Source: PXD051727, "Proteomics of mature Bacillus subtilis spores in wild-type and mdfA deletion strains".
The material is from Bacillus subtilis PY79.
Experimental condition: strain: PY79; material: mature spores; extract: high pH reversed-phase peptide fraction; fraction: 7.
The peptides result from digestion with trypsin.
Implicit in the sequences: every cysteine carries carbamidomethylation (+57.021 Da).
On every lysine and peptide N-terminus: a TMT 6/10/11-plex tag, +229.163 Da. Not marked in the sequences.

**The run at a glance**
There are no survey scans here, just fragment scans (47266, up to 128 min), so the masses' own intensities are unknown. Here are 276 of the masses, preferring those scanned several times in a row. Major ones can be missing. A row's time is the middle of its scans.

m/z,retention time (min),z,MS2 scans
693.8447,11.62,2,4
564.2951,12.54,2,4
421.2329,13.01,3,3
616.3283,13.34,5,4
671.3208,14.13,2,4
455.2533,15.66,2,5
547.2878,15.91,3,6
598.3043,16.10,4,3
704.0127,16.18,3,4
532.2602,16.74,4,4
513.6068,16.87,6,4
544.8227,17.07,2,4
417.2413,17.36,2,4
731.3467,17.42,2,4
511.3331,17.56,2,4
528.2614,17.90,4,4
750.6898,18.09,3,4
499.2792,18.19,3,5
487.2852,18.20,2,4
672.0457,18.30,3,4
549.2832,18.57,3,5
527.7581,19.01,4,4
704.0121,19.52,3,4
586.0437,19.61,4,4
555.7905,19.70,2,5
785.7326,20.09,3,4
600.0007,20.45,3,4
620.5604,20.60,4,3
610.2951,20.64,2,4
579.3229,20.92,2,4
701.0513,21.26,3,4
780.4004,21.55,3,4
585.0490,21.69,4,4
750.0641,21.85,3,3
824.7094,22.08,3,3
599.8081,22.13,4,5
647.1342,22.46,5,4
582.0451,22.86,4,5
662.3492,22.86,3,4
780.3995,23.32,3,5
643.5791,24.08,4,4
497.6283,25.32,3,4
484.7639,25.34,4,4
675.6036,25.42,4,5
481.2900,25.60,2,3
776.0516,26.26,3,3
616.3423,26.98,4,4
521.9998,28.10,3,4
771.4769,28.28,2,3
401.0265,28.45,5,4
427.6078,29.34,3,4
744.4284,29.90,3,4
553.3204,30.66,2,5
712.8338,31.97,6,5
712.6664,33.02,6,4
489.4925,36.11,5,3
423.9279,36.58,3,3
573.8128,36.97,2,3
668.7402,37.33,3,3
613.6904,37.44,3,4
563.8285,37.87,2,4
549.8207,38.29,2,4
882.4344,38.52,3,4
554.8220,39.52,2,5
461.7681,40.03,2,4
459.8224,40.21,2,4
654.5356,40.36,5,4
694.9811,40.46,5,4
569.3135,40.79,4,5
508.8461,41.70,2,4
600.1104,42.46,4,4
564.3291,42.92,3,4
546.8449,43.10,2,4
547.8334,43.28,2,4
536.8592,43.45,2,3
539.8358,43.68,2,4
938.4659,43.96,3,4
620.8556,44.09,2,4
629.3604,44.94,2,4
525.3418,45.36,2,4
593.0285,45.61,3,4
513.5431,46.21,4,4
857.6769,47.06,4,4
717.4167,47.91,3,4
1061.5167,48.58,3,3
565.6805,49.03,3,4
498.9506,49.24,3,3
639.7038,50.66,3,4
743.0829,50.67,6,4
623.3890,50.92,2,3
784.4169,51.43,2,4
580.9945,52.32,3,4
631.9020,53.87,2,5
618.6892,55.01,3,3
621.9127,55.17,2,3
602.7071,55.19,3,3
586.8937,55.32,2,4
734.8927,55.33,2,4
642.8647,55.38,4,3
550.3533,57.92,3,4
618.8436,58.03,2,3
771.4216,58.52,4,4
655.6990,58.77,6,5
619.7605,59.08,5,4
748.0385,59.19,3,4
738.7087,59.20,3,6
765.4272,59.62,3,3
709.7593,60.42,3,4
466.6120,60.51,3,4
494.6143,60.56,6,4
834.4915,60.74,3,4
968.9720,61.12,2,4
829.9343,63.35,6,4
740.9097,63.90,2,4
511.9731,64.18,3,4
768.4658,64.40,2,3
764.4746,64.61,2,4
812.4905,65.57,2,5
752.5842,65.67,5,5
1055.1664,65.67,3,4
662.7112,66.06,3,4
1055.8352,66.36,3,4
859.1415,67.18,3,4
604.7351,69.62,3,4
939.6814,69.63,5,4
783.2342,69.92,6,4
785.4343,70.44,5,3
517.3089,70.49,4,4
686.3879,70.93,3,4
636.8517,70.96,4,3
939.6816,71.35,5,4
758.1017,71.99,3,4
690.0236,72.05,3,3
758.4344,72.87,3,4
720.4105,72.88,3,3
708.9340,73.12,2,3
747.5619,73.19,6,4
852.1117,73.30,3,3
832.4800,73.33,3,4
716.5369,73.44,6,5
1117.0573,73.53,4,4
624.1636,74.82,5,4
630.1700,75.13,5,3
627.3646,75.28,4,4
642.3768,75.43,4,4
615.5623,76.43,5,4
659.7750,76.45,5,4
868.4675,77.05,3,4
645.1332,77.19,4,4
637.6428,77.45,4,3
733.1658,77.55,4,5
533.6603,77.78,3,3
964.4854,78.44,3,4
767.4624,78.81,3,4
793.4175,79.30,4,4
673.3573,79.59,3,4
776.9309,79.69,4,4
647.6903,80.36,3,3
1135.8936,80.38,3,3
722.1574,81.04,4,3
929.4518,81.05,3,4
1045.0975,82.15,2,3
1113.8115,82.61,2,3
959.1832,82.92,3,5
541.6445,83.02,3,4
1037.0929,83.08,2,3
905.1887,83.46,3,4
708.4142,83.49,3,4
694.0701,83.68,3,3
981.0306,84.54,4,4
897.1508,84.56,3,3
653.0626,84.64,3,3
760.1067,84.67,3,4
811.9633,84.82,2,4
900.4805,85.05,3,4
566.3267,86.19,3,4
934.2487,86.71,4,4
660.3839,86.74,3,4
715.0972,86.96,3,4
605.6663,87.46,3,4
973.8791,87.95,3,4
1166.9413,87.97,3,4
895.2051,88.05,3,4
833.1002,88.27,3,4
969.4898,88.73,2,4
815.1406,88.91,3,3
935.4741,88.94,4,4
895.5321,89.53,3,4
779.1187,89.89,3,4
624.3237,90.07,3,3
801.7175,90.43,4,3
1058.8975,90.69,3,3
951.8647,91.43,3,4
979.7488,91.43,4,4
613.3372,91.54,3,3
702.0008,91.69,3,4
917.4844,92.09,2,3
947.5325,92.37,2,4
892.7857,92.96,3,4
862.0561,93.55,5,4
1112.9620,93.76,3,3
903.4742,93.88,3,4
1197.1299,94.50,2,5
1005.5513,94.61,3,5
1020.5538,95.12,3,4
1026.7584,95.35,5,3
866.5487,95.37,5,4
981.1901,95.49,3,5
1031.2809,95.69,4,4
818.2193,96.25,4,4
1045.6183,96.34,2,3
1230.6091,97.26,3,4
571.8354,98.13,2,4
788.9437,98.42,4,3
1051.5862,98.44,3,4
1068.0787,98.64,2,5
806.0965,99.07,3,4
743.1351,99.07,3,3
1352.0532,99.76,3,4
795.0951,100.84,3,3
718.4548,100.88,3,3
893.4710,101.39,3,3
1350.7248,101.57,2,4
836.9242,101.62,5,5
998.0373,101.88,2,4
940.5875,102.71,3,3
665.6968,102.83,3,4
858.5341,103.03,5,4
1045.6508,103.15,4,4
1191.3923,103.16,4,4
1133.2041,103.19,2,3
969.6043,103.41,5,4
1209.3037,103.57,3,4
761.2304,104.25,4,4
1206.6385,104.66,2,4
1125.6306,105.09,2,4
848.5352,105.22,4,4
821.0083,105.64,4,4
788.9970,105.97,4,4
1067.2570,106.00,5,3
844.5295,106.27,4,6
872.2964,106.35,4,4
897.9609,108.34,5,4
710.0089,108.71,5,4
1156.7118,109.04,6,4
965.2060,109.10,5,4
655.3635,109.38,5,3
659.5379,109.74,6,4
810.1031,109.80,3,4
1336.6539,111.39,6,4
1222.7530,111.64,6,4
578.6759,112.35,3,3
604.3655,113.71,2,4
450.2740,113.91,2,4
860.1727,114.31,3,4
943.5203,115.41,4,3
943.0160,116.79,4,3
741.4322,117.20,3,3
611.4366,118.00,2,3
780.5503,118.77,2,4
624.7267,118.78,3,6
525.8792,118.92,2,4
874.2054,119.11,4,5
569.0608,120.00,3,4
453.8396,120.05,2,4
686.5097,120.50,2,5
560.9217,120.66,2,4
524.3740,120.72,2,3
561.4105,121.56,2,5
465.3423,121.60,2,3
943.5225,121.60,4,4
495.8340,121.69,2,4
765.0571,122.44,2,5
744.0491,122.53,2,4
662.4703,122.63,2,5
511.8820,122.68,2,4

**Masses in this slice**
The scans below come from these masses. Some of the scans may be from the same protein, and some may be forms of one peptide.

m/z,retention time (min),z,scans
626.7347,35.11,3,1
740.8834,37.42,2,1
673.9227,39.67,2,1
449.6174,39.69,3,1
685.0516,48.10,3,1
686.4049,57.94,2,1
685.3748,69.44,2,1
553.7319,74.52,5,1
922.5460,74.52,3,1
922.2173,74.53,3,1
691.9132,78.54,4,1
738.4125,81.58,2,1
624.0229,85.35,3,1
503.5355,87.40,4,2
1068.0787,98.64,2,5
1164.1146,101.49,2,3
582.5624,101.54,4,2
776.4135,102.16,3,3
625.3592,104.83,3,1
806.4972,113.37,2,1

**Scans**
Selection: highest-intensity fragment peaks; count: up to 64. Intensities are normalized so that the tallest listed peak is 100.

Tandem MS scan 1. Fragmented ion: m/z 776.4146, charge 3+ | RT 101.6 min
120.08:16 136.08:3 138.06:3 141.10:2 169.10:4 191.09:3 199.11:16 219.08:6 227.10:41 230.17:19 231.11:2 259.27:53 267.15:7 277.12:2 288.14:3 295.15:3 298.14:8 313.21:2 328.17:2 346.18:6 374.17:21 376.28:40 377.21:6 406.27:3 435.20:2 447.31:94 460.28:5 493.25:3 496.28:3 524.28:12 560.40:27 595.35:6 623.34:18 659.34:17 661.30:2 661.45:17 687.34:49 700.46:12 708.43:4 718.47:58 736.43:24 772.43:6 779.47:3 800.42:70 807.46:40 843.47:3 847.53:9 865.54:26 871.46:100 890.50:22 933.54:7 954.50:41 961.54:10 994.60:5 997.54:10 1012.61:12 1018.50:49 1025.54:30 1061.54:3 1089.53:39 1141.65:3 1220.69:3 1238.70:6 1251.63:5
Matches:
  M[Oxidation]FYLAM[Oxidation]APEFFGTIAK, probability 0.99
Source protein: Glucose-6-phosphate 1-dehydrogenase (zwf, P54547)
Matched peaks: {"376.28": "y1", "447.31": "y2", "560.40": "y3", "661.45": "y4", "718.47": "y5", "865.54": "y6", "1012.61": "y7", "1141.65": "y8", "1238.70": "y9", "377.21": "b1", "524.28": "b2", "687.34": "b3", "800.42": "b4", "871.46": "b5", "1018.50": "b6", "1089.53": "b7", "700.46": "y5-H2O", "847.53": "y6-H2O", "994.60": "y7-H2O", "1220.69": "y9-H2O", "460.28": "b2-CH4SO", "623.34": "b3-CH4SO", "736.43": "b4-CH4SO", "807.46": "b5-CH4SO", "954.50": "b6-CH4SO", "1025.54": "b7-CH4SO", "1251.63": "b9-CH4SO", "496.28": "a2", "659.34": "a3", "772.43": "a4", "843.47": "a5", "1061.54": "a7", "141.10": "int(AP-CO)", "169.10": "int(AP)", "191.09": "int(AM[Oxidation]-CO)", "199.11": "int(PE-CO)", "219.08": "int(AM[Oxidation])", "227.10": "int(PE)", "267.15": "int(FF-CO)", "277.12": "int(EF)", "295.15": "int(FF)", "298.14": "int(APE)", "374.17": "int(PEF)", "120.08": "immonium F", "136.08": "immonium Y", "230.17": "tag ion"}

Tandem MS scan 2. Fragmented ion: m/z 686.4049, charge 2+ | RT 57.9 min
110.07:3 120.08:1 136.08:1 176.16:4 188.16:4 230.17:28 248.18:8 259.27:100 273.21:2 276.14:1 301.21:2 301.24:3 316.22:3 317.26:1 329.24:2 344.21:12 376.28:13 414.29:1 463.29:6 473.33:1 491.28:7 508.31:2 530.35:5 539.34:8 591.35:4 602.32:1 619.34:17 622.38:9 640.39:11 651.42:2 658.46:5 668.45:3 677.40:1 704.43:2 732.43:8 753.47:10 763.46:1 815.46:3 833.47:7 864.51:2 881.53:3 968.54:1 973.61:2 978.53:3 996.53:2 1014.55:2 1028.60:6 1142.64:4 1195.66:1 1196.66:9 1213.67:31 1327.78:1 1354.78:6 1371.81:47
Matches:
  NFQLTYK, probability 0.99
Source protein: Sigma-w pathway protein YsdB (ysdB, P94520)
Matched peaks: {"376.28": "y1", "539.34": "y2", "640.39": "y3", "753.47": "y4", "881.53": "y5", "1028.60": "y6", "344.21": "b1", "491.28": "b2", "619.34": "b3", "732.43": "b4", "833.47": "b5", "996.53": "b6", "622.38": "y3-H2O", "864.51": "y5-NH3", "602.32": "b3-NH3", "815.46": "b5-H2O", "978.53": "b6-H2O", "316.22": "a1", "463.29": "a2", "591.35": "a3", "704.43": "a4", "968.54": "a6", "677.40": "parent-H2O²⁺", "1371.81": "parent", "120.08": "immonium F", "136.08": "immonium Y", "230.17": "tag ion"}

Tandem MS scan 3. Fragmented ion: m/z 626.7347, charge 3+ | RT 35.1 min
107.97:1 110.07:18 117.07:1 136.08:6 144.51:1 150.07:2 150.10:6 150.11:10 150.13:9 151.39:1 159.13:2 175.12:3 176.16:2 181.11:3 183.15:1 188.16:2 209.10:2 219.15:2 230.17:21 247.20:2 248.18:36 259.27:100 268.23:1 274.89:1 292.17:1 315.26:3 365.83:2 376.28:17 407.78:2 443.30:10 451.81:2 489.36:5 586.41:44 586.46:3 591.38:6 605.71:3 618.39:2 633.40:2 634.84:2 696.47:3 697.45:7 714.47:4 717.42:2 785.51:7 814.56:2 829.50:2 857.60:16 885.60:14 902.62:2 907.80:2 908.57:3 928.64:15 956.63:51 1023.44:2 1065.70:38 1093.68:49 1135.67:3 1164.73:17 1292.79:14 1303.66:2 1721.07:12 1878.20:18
Matches:
  KLGGAAHAQPIK, probability 0.99
Source protein: Glucose-6-phosphate 1-dehydrogenase (zwf, P54547)
Matched peaks: {"376.28": "y1", "489.36": "y2", "586.41": "y3", "714.47": "y4", "785.51": "y5", "814.56": "b4", "407.78": "b4²⁺", "885.60": "b5", "443.30": "b5²⁺", "956.63": "b6", "1093.68": "b7", "1164.73": "b8", "1292.79": "b9", "696.47": "y4-H2O", "697.45": "y4-NH3", "857.60": "a5", "928.64": "a6", "1065.70": "a7", "1878.20": "parent", "181.11": "int(AH-CO)", "209.10": "int(AH)", "110.07": "immonium H", "230.17": "tag ion"}

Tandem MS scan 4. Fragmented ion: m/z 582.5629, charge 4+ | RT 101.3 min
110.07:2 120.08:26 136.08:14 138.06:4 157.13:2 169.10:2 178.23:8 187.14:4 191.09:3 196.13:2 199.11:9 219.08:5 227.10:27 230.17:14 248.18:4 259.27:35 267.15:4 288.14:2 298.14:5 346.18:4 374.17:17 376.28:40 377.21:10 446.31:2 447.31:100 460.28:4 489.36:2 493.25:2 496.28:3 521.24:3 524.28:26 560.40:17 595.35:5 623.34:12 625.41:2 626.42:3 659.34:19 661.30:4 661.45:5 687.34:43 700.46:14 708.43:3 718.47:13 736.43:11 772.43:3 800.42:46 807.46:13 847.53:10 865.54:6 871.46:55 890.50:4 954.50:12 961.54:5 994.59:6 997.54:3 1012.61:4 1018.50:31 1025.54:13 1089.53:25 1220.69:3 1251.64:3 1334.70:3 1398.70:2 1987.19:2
The same neutral mass as scan 1, in a different charge state and at about the same time. Shared peaks include that scan's b7, y1, y2, y3, y4, y5, y6 and y7.
Matches:
  M[Oxidation]FYLAM[Oxidation]APEFFGTIAK, probability 0.99
Source protein: Glucose-6-phosphate 1-dehydrogenase (zwf, P54547)
Matched peaks: {"376.28": "y1", "447.31": "y2", "560.40": "y3", "661.45": "y4", "718.47": "y5", "865.54": "y6", "1012.61": "y7", "377.21": "b1", "524.28": "b2", "687.34": "b3", "800.42": "b4", "871.46": "b5", "1018.50": "b6", "1089.53": "b7", "700.46": "y5-H2O", "847.53": "y6-H2O", "994.59": "y7-H2O", "1220.69": "y9-H2O", "460.28": "b2-CH4SO", "623.34": "b3-CH4SO", "736.43": "b4-CH4SO", "807.46": "b5-CH4SO", "954.50": "b6-CH4SO", "1025.54": "b7-CH4SO", "1251.64": "b9-CH4SO", "1398.70": "b10-CH4SO", "496.28": "a2", "659.34": "a3", "772.43": "a4", "169.10": "int(AP)", "191.09": "int(AM[Oxidation]-CO)", "199.11": "int(PE-CO)", "219.08": "int(AM[Oxidation])", "227.10": "int(PE)", "298.14": "int(APE)", "374.17": "int(PEF)", "521.24": "int(PEFF)", "120.08": "immonium F", "136.08": "immonium Y", "230.17": "tag ion"}

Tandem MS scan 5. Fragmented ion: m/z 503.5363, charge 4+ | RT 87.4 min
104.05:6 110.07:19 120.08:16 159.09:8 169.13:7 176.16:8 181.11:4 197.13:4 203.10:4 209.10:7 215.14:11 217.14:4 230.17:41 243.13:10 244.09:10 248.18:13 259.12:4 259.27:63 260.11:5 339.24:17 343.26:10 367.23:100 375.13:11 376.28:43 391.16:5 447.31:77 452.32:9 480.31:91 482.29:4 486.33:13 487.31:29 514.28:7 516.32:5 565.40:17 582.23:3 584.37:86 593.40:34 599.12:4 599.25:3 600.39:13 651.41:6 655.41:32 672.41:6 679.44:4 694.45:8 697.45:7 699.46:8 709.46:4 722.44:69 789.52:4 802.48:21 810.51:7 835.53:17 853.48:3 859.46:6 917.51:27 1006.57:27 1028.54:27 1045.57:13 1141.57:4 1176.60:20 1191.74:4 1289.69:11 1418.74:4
Matches:
  HLLELMQDFAHAK, probability 0.99
Source protein: Stage IV sporulation protein A (spoIVA, P35149)
Matched peaks: {"376.28": "y1", "447.31": "y2", "584.37": "y3", "655.41": "y4", "802.48": "y5", "917.51": "y6", "1045.57": "y7", "1176.60": "y8", "1289.69": "y9", "1418.74": "y10", "367.23": "b1", "480.31": "b2", "593.40": "b3", "722.44": "b4", "835.53": "b5", "1028.54": "y7-NH3", "514.28": "y7-H2O²⁺", "339.24": "a1", "452.32": "a2", "565.40": "a3", "694.45": "a4", "181.11": "int(AH-CO)", "209.10": "int(AH)", "215.14": "int(LE-CO)", "243.13": "int(LE)", "244.09": "int(QD)", "260.11": "int(MQ)", "375.13": "int(MQD)", "391.16": "int(QDF)", "104.05": "immonium M", "110.07": "immonium H", "120.08": "immonium F", "230.17": "tag ion"}

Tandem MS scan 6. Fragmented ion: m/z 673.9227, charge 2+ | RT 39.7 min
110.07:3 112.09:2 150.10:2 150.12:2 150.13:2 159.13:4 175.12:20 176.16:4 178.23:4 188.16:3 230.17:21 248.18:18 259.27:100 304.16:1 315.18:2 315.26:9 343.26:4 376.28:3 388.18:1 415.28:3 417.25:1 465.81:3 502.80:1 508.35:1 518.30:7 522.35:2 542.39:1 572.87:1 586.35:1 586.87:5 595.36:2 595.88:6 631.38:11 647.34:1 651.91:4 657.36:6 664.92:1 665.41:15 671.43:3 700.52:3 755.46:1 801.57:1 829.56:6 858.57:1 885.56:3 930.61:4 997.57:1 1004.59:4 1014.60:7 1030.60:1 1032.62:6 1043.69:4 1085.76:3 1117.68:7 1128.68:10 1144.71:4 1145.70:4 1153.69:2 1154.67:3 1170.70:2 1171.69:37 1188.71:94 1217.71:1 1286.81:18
Matches:
  LKETLER, probability 0.99
Source protein: Stage IV sporulation protein A (spoIVA, P35149)
Matched peaks: {"175.12": "y1", "304.16": "y2", "417.25": "y3", "518.30": "y4", "647.34": "y5", "1004.59": "y6", "502.80": "y6²⁺", "343.26": "b1", "700.52": "b2", "829.56": "b3", "930.61": "b4", "465.81": "b4²⁺", "1043.69": "b5", "522.35": "b5²⁺", "586.87": "b6²⁺", "315.26": "a1", "801.57": "a3", "664.92": "parent-H2O²⁺", "665.41": "parent-NH3²⁺", "112.09": "immonium R-NH3", "230.17": "tag ion"}

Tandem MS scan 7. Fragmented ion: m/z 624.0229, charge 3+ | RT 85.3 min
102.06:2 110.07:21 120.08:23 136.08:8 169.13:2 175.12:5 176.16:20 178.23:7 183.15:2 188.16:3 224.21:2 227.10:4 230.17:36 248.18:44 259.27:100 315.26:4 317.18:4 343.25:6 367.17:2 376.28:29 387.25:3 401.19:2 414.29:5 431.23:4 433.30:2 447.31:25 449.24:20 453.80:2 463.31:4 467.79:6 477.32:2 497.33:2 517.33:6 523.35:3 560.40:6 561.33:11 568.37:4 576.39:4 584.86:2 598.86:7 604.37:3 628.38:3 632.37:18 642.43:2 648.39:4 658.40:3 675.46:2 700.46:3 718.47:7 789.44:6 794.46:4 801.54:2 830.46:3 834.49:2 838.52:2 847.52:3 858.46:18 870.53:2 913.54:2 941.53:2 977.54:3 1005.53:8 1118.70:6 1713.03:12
Against scan 1, this peptide measures about 457.18 Da lighter. Shared peaks include scan 1's y1, y2, y3 and y5. Shifted by that mass: that scan's b4 to 343.25 (b1 here), b5 to 414.29 (b2 here), b6 to 561.33 (b3 here), b7 to 632.37 (b4 here).
Matches:
  LAM[Oxidation]APEFFGTIAK, probability 0.99
Source protein: Glucose-6-phosphate 1-dehydrogenase (zwf, P54547)
Matched peaks: {"376.28": "y1", "447.31": "y2", "560.40": "y3", "718.47": "y5", "343.25": "b1", "414.29": "b2", "561.33": "b3", "632.37": "b4", "858.46": "b6", "1005.53": "b7", "700.46": "y5-H2O", "847.52": "y6-H2O", "497.33": "b3-CH4SO", "568.37": "b4-CH4SO", "794.46": "b6-CH4SO", "941.53": "b7-CH4SO", "315.26": "a1", "604.37": "a4", "830.46": "a6", "977.54": "a7", "102.06": "immonium E", "120.08": "immonium F", "230.17": "tag ion"}

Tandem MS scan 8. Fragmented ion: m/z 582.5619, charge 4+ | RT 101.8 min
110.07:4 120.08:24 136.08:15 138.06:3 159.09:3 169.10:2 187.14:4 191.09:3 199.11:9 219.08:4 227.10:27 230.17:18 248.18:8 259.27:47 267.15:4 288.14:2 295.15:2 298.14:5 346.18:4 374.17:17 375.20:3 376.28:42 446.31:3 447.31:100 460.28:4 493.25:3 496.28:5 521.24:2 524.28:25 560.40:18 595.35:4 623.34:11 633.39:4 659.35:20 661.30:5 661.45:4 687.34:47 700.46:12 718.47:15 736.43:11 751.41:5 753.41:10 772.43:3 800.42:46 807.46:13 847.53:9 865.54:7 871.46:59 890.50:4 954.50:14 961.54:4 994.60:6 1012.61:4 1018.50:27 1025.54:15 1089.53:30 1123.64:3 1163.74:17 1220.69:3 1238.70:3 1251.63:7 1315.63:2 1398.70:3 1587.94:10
The same neutral mass as scan 1, at another charge and at about the same time. Recurring here: that scan's y1, y2, y3, y4, y5, y6, y7 and y9.
Matches:
  M[Oxidation]FYLAM[Oxidation]APEFFGTIAK, probability 0.99
Source protein: Glucose-6-phosphate 1-dehydrogenase (zwf, P54547)
Matched peaks: {"376.28": "y1", "447.31": "y2", "560.40": "y3", "661.45": "y4", "718.47": "y5", "865.54": "y6", "1012.61": "y7", "1238.70": "y9", "524.28": "b2", "687.34": "b3", "800.42": "b4", "871.46": "b5", "1018.50": "b6", "1089.53": "b7", "1315.63": "b9", "700.46": "y5-H2O", "847.53": "y6-H2O", "994.60": "y7-H2O", "1123.64": "y8-H2O", "1220.69": "y9-H2O", "460.28": "b2-CH4SO", "623.34": "b3-CH4SO", "736.43": "b4-CH4SO", "807.46": "b5-CH4SO", "954.50": "b6-CH4SO", "1025.54": "b7-CH4SO", "1251.63": "b9-CH4SO", "1398.70": "b10-CH4SO", "496.28": "a2", "659.35": "a3", "772.43": "a4", "169.10": "int(AP)", "191.09": "int(AM[Oxidation]-CO)", "199.11": "int(PE-CO)", "219.08": "int(AM[Oxidation])", "227.10": "int(PE)", "267.15": "int(FF-CO)", "295.15": "int(FF)", "298.14": "int(APE)", "374.17": "int(PEF)", "521.24": "int(PEFF)", "120.08": "immonium F", "136.08": "immonium Y", "230.17": "tag ion"}

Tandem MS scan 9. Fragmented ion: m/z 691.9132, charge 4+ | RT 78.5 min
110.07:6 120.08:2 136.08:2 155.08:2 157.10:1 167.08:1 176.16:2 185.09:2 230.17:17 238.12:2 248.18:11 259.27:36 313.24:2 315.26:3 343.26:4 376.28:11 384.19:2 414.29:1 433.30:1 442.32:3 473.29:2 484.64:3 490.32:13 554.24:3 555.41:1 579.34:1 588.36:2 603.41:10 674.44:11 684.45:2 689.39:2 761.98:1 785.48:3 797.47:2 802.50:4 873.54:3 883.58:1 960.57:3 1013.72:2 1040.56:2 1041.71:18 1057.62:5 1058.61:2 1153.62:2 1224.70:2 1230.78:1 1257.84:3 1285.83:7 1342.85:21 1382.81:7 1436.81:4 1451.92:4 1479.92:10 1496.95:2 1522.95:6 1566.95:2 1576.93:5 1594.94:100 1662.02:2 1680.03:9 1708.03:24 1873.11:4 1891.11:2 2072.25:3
Matches:
  LVIEKPFGHDLPSAQALNK, probability 0.99
Source protein: Glucose-6-phosphate 1-dehydrogenase (zwf, P54547)
Matched peaks: {"376.28": "y1", "490.32": "y2", "603.41": "y3", "674.44": "y4", "802.50": "y5", "873.54": "y6", "960.57": "y7", "1057.62": "y8", "343.26": "b1", "442.32": "b2", "555.41": "b3", "684.45": "b4", "1041.71": "b5", "1285.83": "b7", "1342.85": "b8", "1479.92": "b9", "1594.94": "b10", "1708.03": "b11", "473.29": "y2-NH3", "785.48": "y5-NH3", "1576.93": "b10-H2O", "315.26": "a1", "1013.72": "a5", "1257.84": "a7", "1451.92": "a9", "1566.95": "a10", "1680.03": "a11", "157.10": "int(PS-CO)", "167.08": "int(PS-H2O)", "185.09": "int(PS)", "384.19": "int(PSAQ)", "554.24": "int(PFGHD)", "110.07": "immonium H", "120.08": "immonium F", "230.17": "tag ion"}

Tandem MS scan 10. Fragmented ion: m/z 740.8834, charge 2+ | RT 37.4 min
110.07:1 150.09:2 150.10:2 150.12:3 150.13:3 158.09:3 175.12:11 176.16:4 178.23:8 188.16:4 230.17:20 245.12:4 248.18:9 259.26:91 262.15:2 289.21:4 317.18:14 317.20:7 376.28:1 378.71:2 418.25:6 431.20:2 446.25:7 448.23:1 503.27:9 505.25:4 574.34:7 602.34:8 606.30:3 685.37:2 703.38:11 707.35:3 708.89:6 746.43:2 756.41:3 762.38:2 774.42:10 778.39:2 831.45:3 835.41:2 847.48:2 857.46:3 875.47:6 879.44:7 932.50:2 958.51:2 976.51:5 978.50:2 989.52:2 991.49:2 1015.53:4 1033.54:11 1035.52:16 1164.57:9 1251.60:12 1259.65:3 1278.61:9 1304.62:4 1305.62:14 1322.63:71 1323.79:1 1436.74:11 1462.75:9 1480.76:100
Matches:
  SEGVTATTGWSR, probability 0.99
Source protein: Glucose-6-phosphate 1-dehydrogenase (zwf, P54547)
Matched peaks: {"175.12": "y1", "262.15": "y2", "448.23": "y3", "505.25": "y4", "606.30": "y5", "707.35": "y6", "778.39": "y7", "879.44": "y8", "978.50": "y9", "1035.52": "y10", "1164.57": "y11", "317.20": "b1", "446.25": "b2", "503.27": "b3", "602.34": "b4", "703.38": "b5", "774.42": "b6", "875.47": "b7", "976.51": "b8", "1033.54": "b9", "158.09": "y1-NH3", "245.12": "y2-NH3", "431.20": "y3-NH3", "685.37": "b5-H2O", "756.41": "b6-H2O", "857.46": "b7-H2O", "958.51": "b8-H2O", "1015.53": "b9-H2O", "289.21": "a1", "418.25": "a2", "574.34": "a4", "746.43": "a6", "847.48": "a7", "1480.76": "parent", "230.17": "tag ion"}

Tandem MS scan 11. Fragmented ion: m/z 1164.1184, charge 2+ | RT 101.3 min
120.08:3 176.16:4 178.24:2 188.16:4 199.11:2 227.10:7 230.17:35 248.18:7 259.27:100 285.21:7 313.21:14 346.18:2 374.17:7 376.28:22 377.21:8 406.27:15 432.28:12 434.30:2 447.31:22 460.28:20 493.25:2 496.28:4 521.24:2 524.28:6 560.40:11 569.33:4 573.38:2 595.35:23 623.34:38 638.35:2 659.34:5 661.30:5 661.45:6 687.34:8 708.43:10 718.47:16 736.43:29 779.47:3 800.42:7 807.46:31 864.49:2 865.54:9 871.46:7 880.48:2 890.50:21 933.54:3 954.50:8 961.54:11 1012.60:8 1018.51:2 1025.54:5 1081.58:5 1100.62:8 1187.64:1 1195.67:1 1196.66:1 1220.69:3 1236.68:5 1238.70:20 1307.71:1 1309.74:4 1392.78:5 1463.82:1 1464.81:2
Same neutral mass as scan 4, in a different charge state and at about the same time. The peaks in common include scan 4's b6, y1, y2, y3, y4, y5, y6 and y7.
Matches:
  M[Oxidation]FYLAM[Oxidation]APEFFGTIAK, probability 0.99
Source protein: Glucose-6-phosphate 1-dehydrogenase (zwf, P54547)
Matched peaks: {"376.28": "y1", "447.31": "y2", "560.40": "y3", "661.45": "y4", "718.47": "y5", "865.54": "y6", "1012.60": "y7", "1238.70": "y9", "1309.74": "y10", "377.21": "b1", "524.28": "b2", "687.34": "b3", "800.42": "b4", "871.46": "b5", "1018.51": "b6", "1220.69": "y9-H2O", "1392.78": "y11-CH4SO", "1463.82": "y12-CH4SO", "460.28": "b2-CH4SO", "623.34": "b3-CH4SO", "736.43": "b4-CH4SO", "807.46": "b5-CH4SO", "954.50": "b6-CH4SO", "1025.54": "b7-CH4SO", "496.28": "a2", "659.34": "a3", "374.17": "int(PEF)", "521.24": "int(PEFF)", "120.08": "immonium F", "230.17": "tag ion"}

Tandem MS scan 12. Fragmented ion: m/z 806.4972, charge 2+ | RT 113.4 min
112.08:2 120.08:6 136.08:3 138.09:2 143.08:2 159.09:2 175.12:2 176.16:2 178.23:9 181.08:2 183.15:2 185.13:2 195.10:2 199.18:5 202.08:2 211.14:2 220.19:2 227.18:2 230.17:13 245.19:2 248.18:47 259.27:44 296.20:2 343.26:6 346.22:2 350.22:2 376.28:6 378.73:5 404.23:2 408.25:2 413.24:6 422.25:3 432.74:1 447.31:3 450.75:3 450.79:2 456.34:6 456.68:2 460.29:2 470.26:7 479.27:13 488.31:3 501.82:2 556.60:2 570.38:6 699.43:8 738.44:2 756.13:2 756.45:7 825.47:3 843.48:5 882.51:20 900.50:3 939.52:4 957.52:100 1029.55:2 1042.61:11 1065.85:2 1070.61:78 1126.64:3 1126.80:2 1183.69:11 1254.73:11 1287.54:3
Matches:
  IINEGSGGLIAIIL, probability 0.99
Source protein: Stage IV sporulation protein A (spoIVA, P35149)
Matched peaks: {"245.19": "y2", "1042.61": "y11", "343.26": "b1", "456.34": "b2", "570.38": "b3", "699.43": "b4", "756.45": "b5", "843.48": "b6", "900.50": "b7", "957.52": "b8", "1070.61": "b9", "1183.69": "b10", "1254.73": "b11", "227.18": "y2-H2O", "738.44": "b5-H2O", "825.47": "b6-H2O", "939.52": "b8-H2O", "185.13": "int(IA)", "202.08": "int(GSG)", "230.17": "tag ion"}

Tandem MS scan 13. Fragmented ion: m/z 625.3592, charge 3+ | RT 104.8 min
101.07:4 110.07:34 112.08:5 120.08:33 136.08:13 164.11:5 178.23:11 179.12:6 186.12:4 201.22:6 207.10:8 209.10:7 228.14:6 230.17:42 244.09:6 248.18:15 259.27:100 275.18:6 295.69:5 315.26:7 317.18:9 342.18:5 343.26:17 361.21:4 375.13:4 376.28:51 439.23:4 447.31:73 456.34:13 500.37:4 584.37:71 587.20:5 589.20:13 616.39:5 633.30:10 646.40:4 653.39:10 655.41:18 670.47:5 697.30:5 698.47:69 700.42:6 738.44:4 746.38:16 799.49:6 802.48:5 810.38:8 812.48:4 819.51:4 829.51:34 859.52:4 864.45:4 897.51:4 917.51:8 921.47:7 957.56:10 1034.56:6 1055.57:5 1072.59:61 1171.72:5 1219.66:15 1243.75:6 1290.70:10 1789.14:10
Compared with scan 5, the neutral mass is about 137.06 Da lighter. Recurring here: that scan's y1, y2, y3, y4, y5 and y6. Moved by the same mass: that scan's b2 to 343.26 (b1 here), b3 to 456.34 (b2 here), b5 to 698.47 (b4 here).
Matches:
  LLELMQDFAHAK, probability 0.99
Source protein: Stage IV sporulation protein A (spoIVA, P35149)
Matched peaks: {"376.28": "y1", "447.31": "y2", "584.37": "y3", "655.41": "y4", "802.48": "y5", "917.51": "y6", "343.26": "b1", "456.34": "b2", "698.47": "b4", "829.51": "b5", "957.56": "b6", "1072.59": "b7", "1219.66": "b8", "1290.70": "b9", "1055.57": "b7-NH3", "315.26": "a1", "670.47": "a4", "209.10": "int(AH)", "244.09": "int(QD)", "375.13": "int(MQD)", "101.07": "immonium Q", "110.07": "immonium H", "120.08": "immonium F", "230.17": "tag ion"}

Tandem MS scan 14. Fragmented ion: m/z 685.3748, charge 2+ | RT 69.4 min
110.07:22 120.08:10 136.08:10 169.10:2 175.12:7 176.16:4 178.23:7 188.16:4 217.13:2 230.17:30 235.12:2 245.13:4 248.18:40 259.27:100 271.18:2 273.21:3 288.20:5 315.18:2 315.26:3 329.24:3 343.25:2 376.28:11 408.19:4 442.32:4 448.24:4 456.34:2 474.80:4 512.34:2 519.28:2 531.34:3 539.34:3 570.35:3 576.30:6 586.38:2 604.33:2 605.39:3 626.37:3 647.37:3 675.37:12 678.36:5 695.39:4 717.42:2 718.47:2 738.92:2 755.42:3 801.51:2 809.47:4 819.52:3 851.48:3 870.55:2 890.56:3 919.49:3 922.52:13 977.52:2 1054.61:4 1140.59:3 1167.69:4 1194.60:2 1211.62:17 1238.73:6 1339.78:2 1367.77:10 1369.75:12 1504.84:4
Matches:
  W[Dioxidation]AGVPFYIR, probability 0.90
Source protein: Glucose-6-phosphate 1-dehydrogenase (zwf, P54547)
Matched peaks: {"175.12": "y1", "288.20": "y2", "695.39": "y5", "851.48": "y7", "922.52": "y8", "448.24": "b1", "519.28": "b2", "576.30": "b3", "675.37": "b4", "919.49": "b6", "271.18": "y2-NH3", "678.36": "y5-NH3", "647.37": "a4", "1369.75": "parent", "120.08": "immonium F", "136.08": "immonium Y", "230.17": "tag ion"}

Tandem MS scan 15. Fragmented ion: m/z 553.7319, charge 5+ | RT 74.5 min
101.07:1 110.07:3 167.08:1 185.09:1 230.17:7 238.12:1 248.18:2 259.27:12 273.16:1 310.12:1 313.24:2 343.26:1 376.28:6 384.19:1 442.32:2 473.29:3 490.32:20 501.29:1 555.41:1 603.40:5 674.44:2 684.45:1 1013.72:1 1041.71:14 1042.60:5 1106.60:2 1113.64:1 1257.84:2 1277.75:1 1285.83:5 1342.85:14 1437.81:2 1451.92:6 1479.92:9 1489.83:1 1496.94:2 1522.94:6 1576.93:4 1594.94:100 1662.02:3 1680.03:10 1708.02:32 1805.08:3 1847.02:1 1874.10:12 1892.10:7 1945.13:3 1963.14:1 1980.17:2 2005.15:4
Same neutral mass as scan 9, in a different charge state, but 4 min earlier. Recurring here: that scan's b8, b9, b10, b11, y1, y2, y3 and y4.
Matches:
  LVIEKPFGHDLPSAQALNK, probability 0.99
Source protein: Glucose-6-phosphate 1-dehydrogenase (zwf, P54547)
Matched peaks: {"376.28": "y1", "490.32": "y2", "603.40": "y3", "674.44": "y4", "343.26": "b1", "442.32": "b2", "555.41": "b3", "684.45": "b4", "1041.71": "b5", "1285.83": "b7", "1342.85": "b8", "1479.92": "b9", "1594.94": "b10", "1708.02": "b11", "1805.08": "b12", "1892.10": "b13", "1963.14": "b14", "473.29": "y2-NH3", "1576.93": "b10-H2O", "1874.10": "b13-H2O", "1945.13": "b14-H2O", "1013.72": "a5", "1257.84": "a7", "1451.92": "a9", "1680.03": "a11", "167.08": "int(PS-H2O)", "185.09": "int(PS)", "310.12": "int(GHD)", "384.19": "int(PSAQ)", "101.07": "immonium Q", "110.07": "immonium H", "230.17": "tag ion"}

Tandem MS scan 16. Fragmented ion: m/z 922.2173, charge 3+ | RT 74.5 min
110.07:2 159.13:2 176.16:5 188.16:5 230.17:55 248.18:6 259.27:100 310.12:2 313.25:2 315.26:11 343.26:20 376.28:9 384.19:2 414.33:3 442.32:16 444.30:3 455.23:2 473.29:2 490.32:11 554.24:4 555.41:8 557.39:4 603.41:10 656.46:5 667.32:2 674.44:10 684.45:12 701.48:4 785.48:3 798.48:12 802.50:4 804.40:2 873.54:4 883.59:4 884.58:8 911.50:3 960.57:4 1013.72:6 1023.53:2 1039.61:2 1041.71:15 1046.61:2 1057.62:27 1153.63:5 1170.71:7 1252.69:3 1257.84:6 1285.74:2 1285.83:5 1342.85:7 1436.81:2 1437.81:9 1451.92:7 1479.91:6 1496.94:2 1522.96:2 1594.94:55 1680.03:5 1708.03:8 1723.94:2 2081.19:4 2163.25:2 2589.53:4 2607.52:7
The same neutral mass as scan 9, at another charge, but 4 min earlier. Recurring here: that scan's y1, y2, y3, y4, y5, y6, y7 and y8.
Matches:
  LVIEKPFGHDLPSAQALNK, probability 0.99
Source protein: Glucose-6-phosphate 1-dehydrogenase (zwf, P54547)
Matched peaks: {"376.28": "y1", "490.32": "y2", "603.41": "y3", "674.44": "y4", "802.50": "y5", "873.54": "y6", "960.57": "y7", "1057.62": "y8", "1170.71": "y9", "1285.74": "y10", "1723.94": "y14", "2081.19": "y15", "343.26": "b1", "442.32": "b2", "555.41": "b3", "684.45": "b4", "1041.71": "b5", "1285.83": "b7", "1342.85": "b8", "1479.91": "b9", "1594.94": "b10", "1708.03": "b11", "473.29": "y2-NH3", "785.48": "y5-NH3", "1039.61": "y8-H2O", "315.26": "a1", "414.33": "a2", "656.46": "a4", "1013.72": "a5", "1257.84": "a7", "1451.92": "a9", "1680.03": "a11", "310.12": "int(GHD)", "384.19": "int(PSAQ)", "455.23": "int(PSAQA)", "554.24": "int(PFGHD)", "667.32": "int(PFGHDL)", "110.07": "immonium H", "230.17": "tag ion"}

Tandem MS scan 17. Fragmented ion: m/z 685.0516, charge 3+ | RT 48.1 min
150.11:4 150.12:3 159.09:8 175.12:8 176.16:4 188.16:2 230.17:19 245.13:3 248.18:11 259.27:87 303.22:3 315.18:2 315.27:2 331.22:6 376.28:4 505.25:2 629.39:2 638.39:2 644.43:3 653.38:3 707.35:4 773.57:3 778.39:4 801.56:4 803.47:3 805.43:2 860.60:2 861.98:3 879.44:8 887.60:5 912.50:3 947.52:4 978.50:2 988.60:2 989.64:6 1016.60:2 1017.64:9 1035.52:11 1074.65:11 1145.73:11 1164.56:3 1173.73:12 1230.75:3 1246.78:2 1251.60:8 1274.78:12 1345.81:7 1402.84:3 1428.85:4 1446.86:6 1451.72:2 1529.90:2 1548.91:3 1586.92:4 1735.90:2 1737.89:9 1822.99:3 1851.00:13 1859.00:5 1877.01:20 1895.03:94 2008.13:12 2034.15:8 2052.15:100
Matches:
  TLKSEGVTATTGWSR as its M+1 isotope, probability 0.99
Source protein: Glucose-6-phosphate 1-dehydrogenase (zwf, P54547)
Matched peaks: {"175.12": "y1", "505.25": "y4", "707.35": "y6", "778.39": "y7", "879.44": "y8", "978.50": "y9", "1035.52": "y10", "1164.56": "y11", "1251.60": "y12", "331.22": "b1", "801.56": "b3", "1017.64": "b5", "1074.65": "b6", "1173.73": "b7", "1274.78": "b8", "1345.81": "b9", "1446.86": "b10", "245.13": "y2-NH3", "1428.85": "b10-H2O", "1529.90": "b11-H2O", "1586.92": "b12-H2O", "303.22": "a1", "773.57": "a3", "989.64": "a5", "1145.73": "a7", "1246.78": "a8", "2052.15": "parent", "159.09": "immonium W", "230.17": "tag ion"}

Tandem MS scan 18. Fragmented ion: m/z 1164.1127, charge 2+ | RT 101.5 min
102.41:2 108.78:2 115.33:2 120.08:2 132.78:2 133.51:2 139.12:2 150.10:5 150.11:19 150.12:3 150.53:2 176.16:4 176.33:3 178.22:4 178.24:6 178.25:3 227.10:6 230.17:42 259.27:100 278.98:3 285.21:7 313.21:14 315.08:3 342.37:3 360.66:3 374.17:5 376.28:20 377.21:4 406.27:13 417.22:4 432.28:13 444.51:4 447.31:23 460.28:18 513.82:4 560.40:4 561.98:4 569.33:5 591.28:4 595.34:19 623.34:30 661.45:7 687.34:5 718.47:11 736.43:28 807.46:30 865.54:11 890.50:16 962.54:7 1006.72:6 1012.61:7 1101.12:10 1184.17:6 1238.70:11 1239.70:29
The same neutral mass as scan 8, in a different charge state and at about the same time. Shared peaks include that scan's y1, y2, y3, y4, y5, y6, y7 and y9.
Matches:
  M[Oxidation]FYLAM[Oxidation]APEFFGTIAK, probability 0.99
Source protein: Glucose-6-phosphate 1-dehydrogenase (zwf, P54547)
Matched peaks: {"376.28": "y1", "447.31": "y2", "560.40": "y3", "661.45": "y4", "718.47": "y5", "865.54": "y6", "1012.61": "y7", "1238.70": "y9", "377.21": "b1", "687.34": "b3", "460.28": "b2-CH4SO", "623.34": "b3-CH4SO", "736.43": "b4-CH4SO", "807.46": "b5-CH4SO", "120.08": "immonium F", "230.17": "tag ion"}

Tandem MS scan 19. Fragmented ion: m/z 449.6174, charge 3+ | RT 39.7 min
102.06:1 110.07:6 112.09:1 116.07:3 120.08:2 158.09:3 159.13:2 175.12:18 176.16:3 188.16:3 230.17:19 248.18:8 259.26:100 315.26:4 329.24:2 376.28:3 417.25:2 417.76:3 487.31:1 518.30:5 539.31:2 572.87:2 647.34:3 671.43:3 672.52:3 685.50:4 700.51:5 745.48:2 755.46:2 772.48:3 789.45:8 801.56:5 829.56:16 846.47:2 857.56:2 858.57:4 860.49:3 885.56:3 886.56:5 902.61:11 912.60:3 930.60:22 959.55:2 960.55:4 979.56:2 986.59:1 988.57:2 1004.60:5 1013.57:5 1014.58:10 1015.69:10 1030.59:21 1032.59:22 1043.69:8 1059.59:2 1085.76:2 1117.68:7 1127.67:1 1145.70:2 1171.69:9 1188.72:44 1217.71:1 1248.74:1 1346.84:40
The same neutral mass as scan 6, in a different charge state and at about the same time. Recurring here: scan 6's b3, b4, b5, y1, y3, y4, y5 and y6.
Matches:
  LKETLER, probability 0.99
Source protein: Stage IV sporulation protein A (spoIVA, P35149)
Matched peaks: {"175.12": "y1", "417.25": "y3", "518.30": "y4", "647.34": "y5", "1004.60": "y6", "700.51": "b2", "829.56": "b3", "930.60": "b4", "1043.69": "b5", "158.09": "y1-NH3", "986.59": "y6-H2O", "912.60": "b4-H2O", "315.26": "a1", "672.52": "a2", "801.56": "a3", "902.61": "a4", "1015.69": "a5", "1346.84": "parent", "102.06": "immonium E", "112.09": "immonium R-NH3", "230.17": "tag ion"}

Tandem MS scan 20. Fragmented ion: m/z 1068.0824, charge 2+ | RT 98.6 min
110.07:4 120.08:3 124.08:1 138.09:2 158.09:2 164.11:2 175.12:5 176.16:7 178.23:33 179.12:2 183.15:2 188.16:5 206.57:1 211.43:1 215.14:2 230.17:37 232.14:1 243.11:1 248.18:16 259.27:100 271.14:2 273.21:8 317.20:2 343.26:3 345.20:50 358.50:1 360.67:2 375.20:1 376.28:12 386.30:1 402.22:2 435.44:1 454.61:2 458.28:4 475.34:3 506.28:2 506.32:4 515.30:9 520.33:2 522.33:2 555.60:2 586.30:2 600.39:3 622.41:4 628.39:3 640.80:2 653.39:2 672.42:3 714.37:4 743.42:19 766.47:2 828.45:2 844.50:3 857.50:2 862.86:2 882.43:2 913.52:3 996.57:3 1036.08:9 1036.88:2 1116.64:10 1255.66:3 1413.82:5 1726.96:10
Matches: unidentified

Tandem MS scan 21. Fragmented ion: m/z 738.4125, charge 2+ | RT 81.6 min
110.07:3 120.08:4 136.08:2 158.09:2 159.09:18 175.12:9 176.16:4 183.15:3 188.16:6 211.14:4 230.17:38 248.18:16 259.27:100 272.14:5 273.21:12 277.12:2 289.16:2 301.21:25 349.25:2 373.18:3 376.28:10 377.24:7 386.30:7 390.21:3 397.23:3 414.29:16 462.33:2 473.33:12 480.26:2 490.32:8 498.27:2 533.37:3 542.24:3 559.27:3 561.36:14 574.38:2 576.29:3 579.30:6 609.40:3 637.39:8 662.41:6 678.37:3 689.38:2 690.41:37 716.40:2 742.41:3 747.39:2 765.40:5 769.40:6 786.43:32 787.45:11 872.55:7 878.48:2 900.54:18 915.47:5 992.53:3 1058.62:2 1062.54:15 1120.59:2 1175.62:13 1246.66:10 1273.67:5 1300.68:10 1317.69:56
Matches:
  AIFEPLWTNR, probability 0.99
Source protein: Glucose-6-phosphate 1-dehydrogenase (zwf, P54547)
Matched peaks: {"175.12": "y1", "289.16": "y2", "390.21": "y3", "576.29": "y4", "689.38": "y5", "786.43": "y6", "915.47": "y7", "1062.54": "y8", "1175.62": "y9", "301.21": "b1", "414.29": "b2", "561.36": "b3", "690.41": "b4", "787.45": "b5", "900.54": "b6", "158.09": "y1-NH3", "272.14": "y2-NH3", "373.18": "y3-NH3", "559.27": "y4-NH3", "769.40": "y6-NH3", "273.21": "a1", "386.30": "a2", "533.37": "a3", "662.41": "a4", "872.55": "a6", "183.15": "int(PL-CO)", "211.14": "int(PL)", "277.12": "int(FE)", "397.23": "int(PLW)", "498.27": "int(PLWT)", "120.08": "immonium F", "159.09": "immonium W", "230.17": "tag ion"}

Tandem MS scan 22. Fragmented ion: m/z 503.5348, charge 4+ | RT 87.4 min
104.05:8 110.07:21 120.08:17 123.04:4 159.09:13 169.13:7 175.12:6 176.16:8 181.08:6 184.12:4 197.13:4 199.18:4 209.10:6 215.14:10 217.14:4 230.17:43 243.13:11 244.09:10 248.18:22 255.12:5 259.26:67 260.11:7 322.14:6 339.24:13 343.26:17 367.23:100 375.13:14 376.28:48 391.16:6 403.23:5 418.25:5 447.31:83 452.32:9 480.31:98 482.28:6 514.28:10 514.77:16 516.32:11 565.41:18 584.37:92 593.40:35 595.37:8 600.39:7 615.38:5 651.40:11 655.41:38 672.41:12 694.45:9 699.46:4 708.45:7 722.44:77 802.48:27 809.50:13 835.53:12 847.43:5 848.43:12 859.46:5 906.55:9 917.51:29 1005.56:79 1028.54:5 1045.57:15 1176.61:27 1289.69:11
Same precursor as scan 5 and at about the same time. Recurring here: that scan's y2, y3, y4, y5, y6, y7, y8 and y9.
Matches:
  HLLELMQDFAHAK, probability 0.99
Source protein: Stage IV sporulation protein A (spoIVA, P35149)
Matched peaks: {"376.28": "y1", "447.31": "y2", "584.37": "y3", "655.41": "y4", "802.48": "y5", "917.51": "y6", "1045.57": "y7", "1176.61": "y8", "1289.69": "y9", "367.23": "b1", "184.12": "b1²⁺", "480.31": "b2", "593.40": "b3", "722.44": "b4", "835.53": "b5", "1028.54": "y7-NH3", "514.28": "y7-H2O²⁺", "514.77": "y7-NH3²⁺", "339.24": "a1", "452.32": "a2", "565.41": "a3", "694.45": "a4", "209.10": "int(AH)", "215.14": "int(LE-CO)", "243.13": "int(LE)", "244.09": "int(QD)", "260.11": "int(MQ)", "375.13": "int(MQD)", "391.16": "int(QDF)", "104.05": "immonium M", "110.07": "immonium H", "120.08": "immonium F", "230.17": "tag ion"}

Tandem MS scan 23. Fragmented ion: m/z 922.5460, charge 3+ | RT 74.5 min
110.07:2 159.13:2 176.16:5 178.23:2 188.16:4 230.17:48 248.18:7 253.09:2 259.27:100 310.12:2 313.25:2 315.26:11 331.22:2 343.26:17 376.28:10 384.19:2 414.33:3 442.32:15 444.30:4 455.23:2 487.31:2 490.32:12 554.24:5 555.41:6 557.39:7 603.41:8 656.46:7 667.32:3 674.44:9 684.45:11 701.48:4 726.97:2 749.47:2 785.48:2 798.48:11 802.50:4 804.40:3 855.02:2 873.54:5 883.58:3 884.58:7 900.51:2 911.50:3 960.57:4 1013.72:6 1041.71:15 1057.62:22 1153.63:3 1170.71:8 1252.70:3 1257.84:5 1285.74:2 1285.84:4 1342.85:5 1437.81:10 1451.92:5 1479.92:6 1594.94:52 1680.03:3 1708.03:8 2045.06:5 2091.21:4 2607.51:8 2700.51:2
Matches:
  LVIEKPFGHDLPSAQALNK as its M+1 isotope, probability 0.99
Source protein: Glucose-6-phosphate 1-dehydrogenase (zwf, P54547)
Matched peaks: {"376.28": "y1", "490.32": "y2", "603.41": "y3", "674.44": "y4", "802.50": "y5", "873.54": "y6", "960.57": "y7", "1057.62": "y8", "1170.71": "y9", "1285.74": "y10", "343.26": "b1", "442.32": "b2", "555.41": "b3", "684.45": "b4", "1041.71": "b5", "1285.84": "b7", "1342.85": "b8", "1479.92": "b9", "1594.94": "b10", "1708.03": "b11", "2091.21": "b15", "785.48": "y5-NH3", "315.26": "a1", "414.33": "a2", "656.46": "a4", "1013.72": "a5", "1257.84": "a7", "1451.92": "a9", "1680.03": "a11", "253.09": "int(HD)", "310.12": "int(GHD)", "384.19": "int(PSAQ)", "455.23": "int(PSAQA)", "487.31": "int(EK)", "554.24": "int(PFGHD)", "667.32": "int(PFGHDL)", "110.07": "immonium H", "230.17": "tag ion"}

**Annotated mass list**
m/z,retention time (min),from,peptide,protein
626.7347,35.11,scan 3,KLGGAAHAQPIK,zwf
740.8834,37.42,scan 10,SEGVTATTGWSR,zwf
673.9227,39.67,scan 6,LKETLER,spoIVA
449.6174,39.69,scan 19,LKETLER,spoIVA
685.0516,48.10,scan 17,TLKSEGVTATTGWSR as its M+1 isotope,zwf
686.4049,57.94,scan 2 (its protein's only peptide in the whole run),NFQLTYK,ysdB (rests on one peptide)
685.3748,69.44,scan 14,W[Dioxidation]AGVPFYIR,zwf
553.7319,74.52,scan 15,LVIEKPFGHDLPSAQALNK,zwf
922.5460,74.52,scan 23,LVIEKPFGHDLPSAQALNK as its M+1 isotope,zwf
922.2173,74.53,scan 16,LVIEKPFGHDLPSAQALNK,zwf
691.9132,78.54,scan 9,LVIEKPFGHDLPSAQALNK,zwf
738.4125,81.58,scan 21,AIFEPLWTNR,zwf
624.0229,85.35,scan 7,LAM[Oxidation]APEFFGTIAK,zwf
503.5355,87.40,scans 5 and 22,HLLELMQDFAHAK,spoIVA
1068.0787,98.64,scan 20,unknown,-
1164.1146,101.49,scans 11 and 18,M[Oxidation]FYLAM[Oxidation]APEFFGTIAK,zwf
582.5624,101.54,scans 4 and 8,M[Oxidation]FYLAM[Oxidation]APEFFGTIAK,zwf
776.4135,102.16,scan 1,M[Oxidation]FYLAM[Oxidation]APEFFGTIAK,zwf
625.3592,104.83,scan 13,LLELMQDFAHAK,spoIVA
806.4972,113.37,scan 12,IINEGSGGLIAIIL,spoIVA

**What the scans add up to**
- Scans 1, 3, 4, 7, 8, 9, 10, 11, 14, 15, 16, 17, 18, 21 and 23: 8 peptides of Glucose-6-phosphate 1-dehydrogenase (zwf, P54547). These scans cover residues 114-163, 197-206, 330-338 and 392-403 of its 489 residues.
- Scans 5, 6, 12, 13, 19 and 22: 4 peptides of Stage IV sporulation protein A (spoIVA, P35149). These scans cover residues 335-347 and 472-492 of its 492 residues.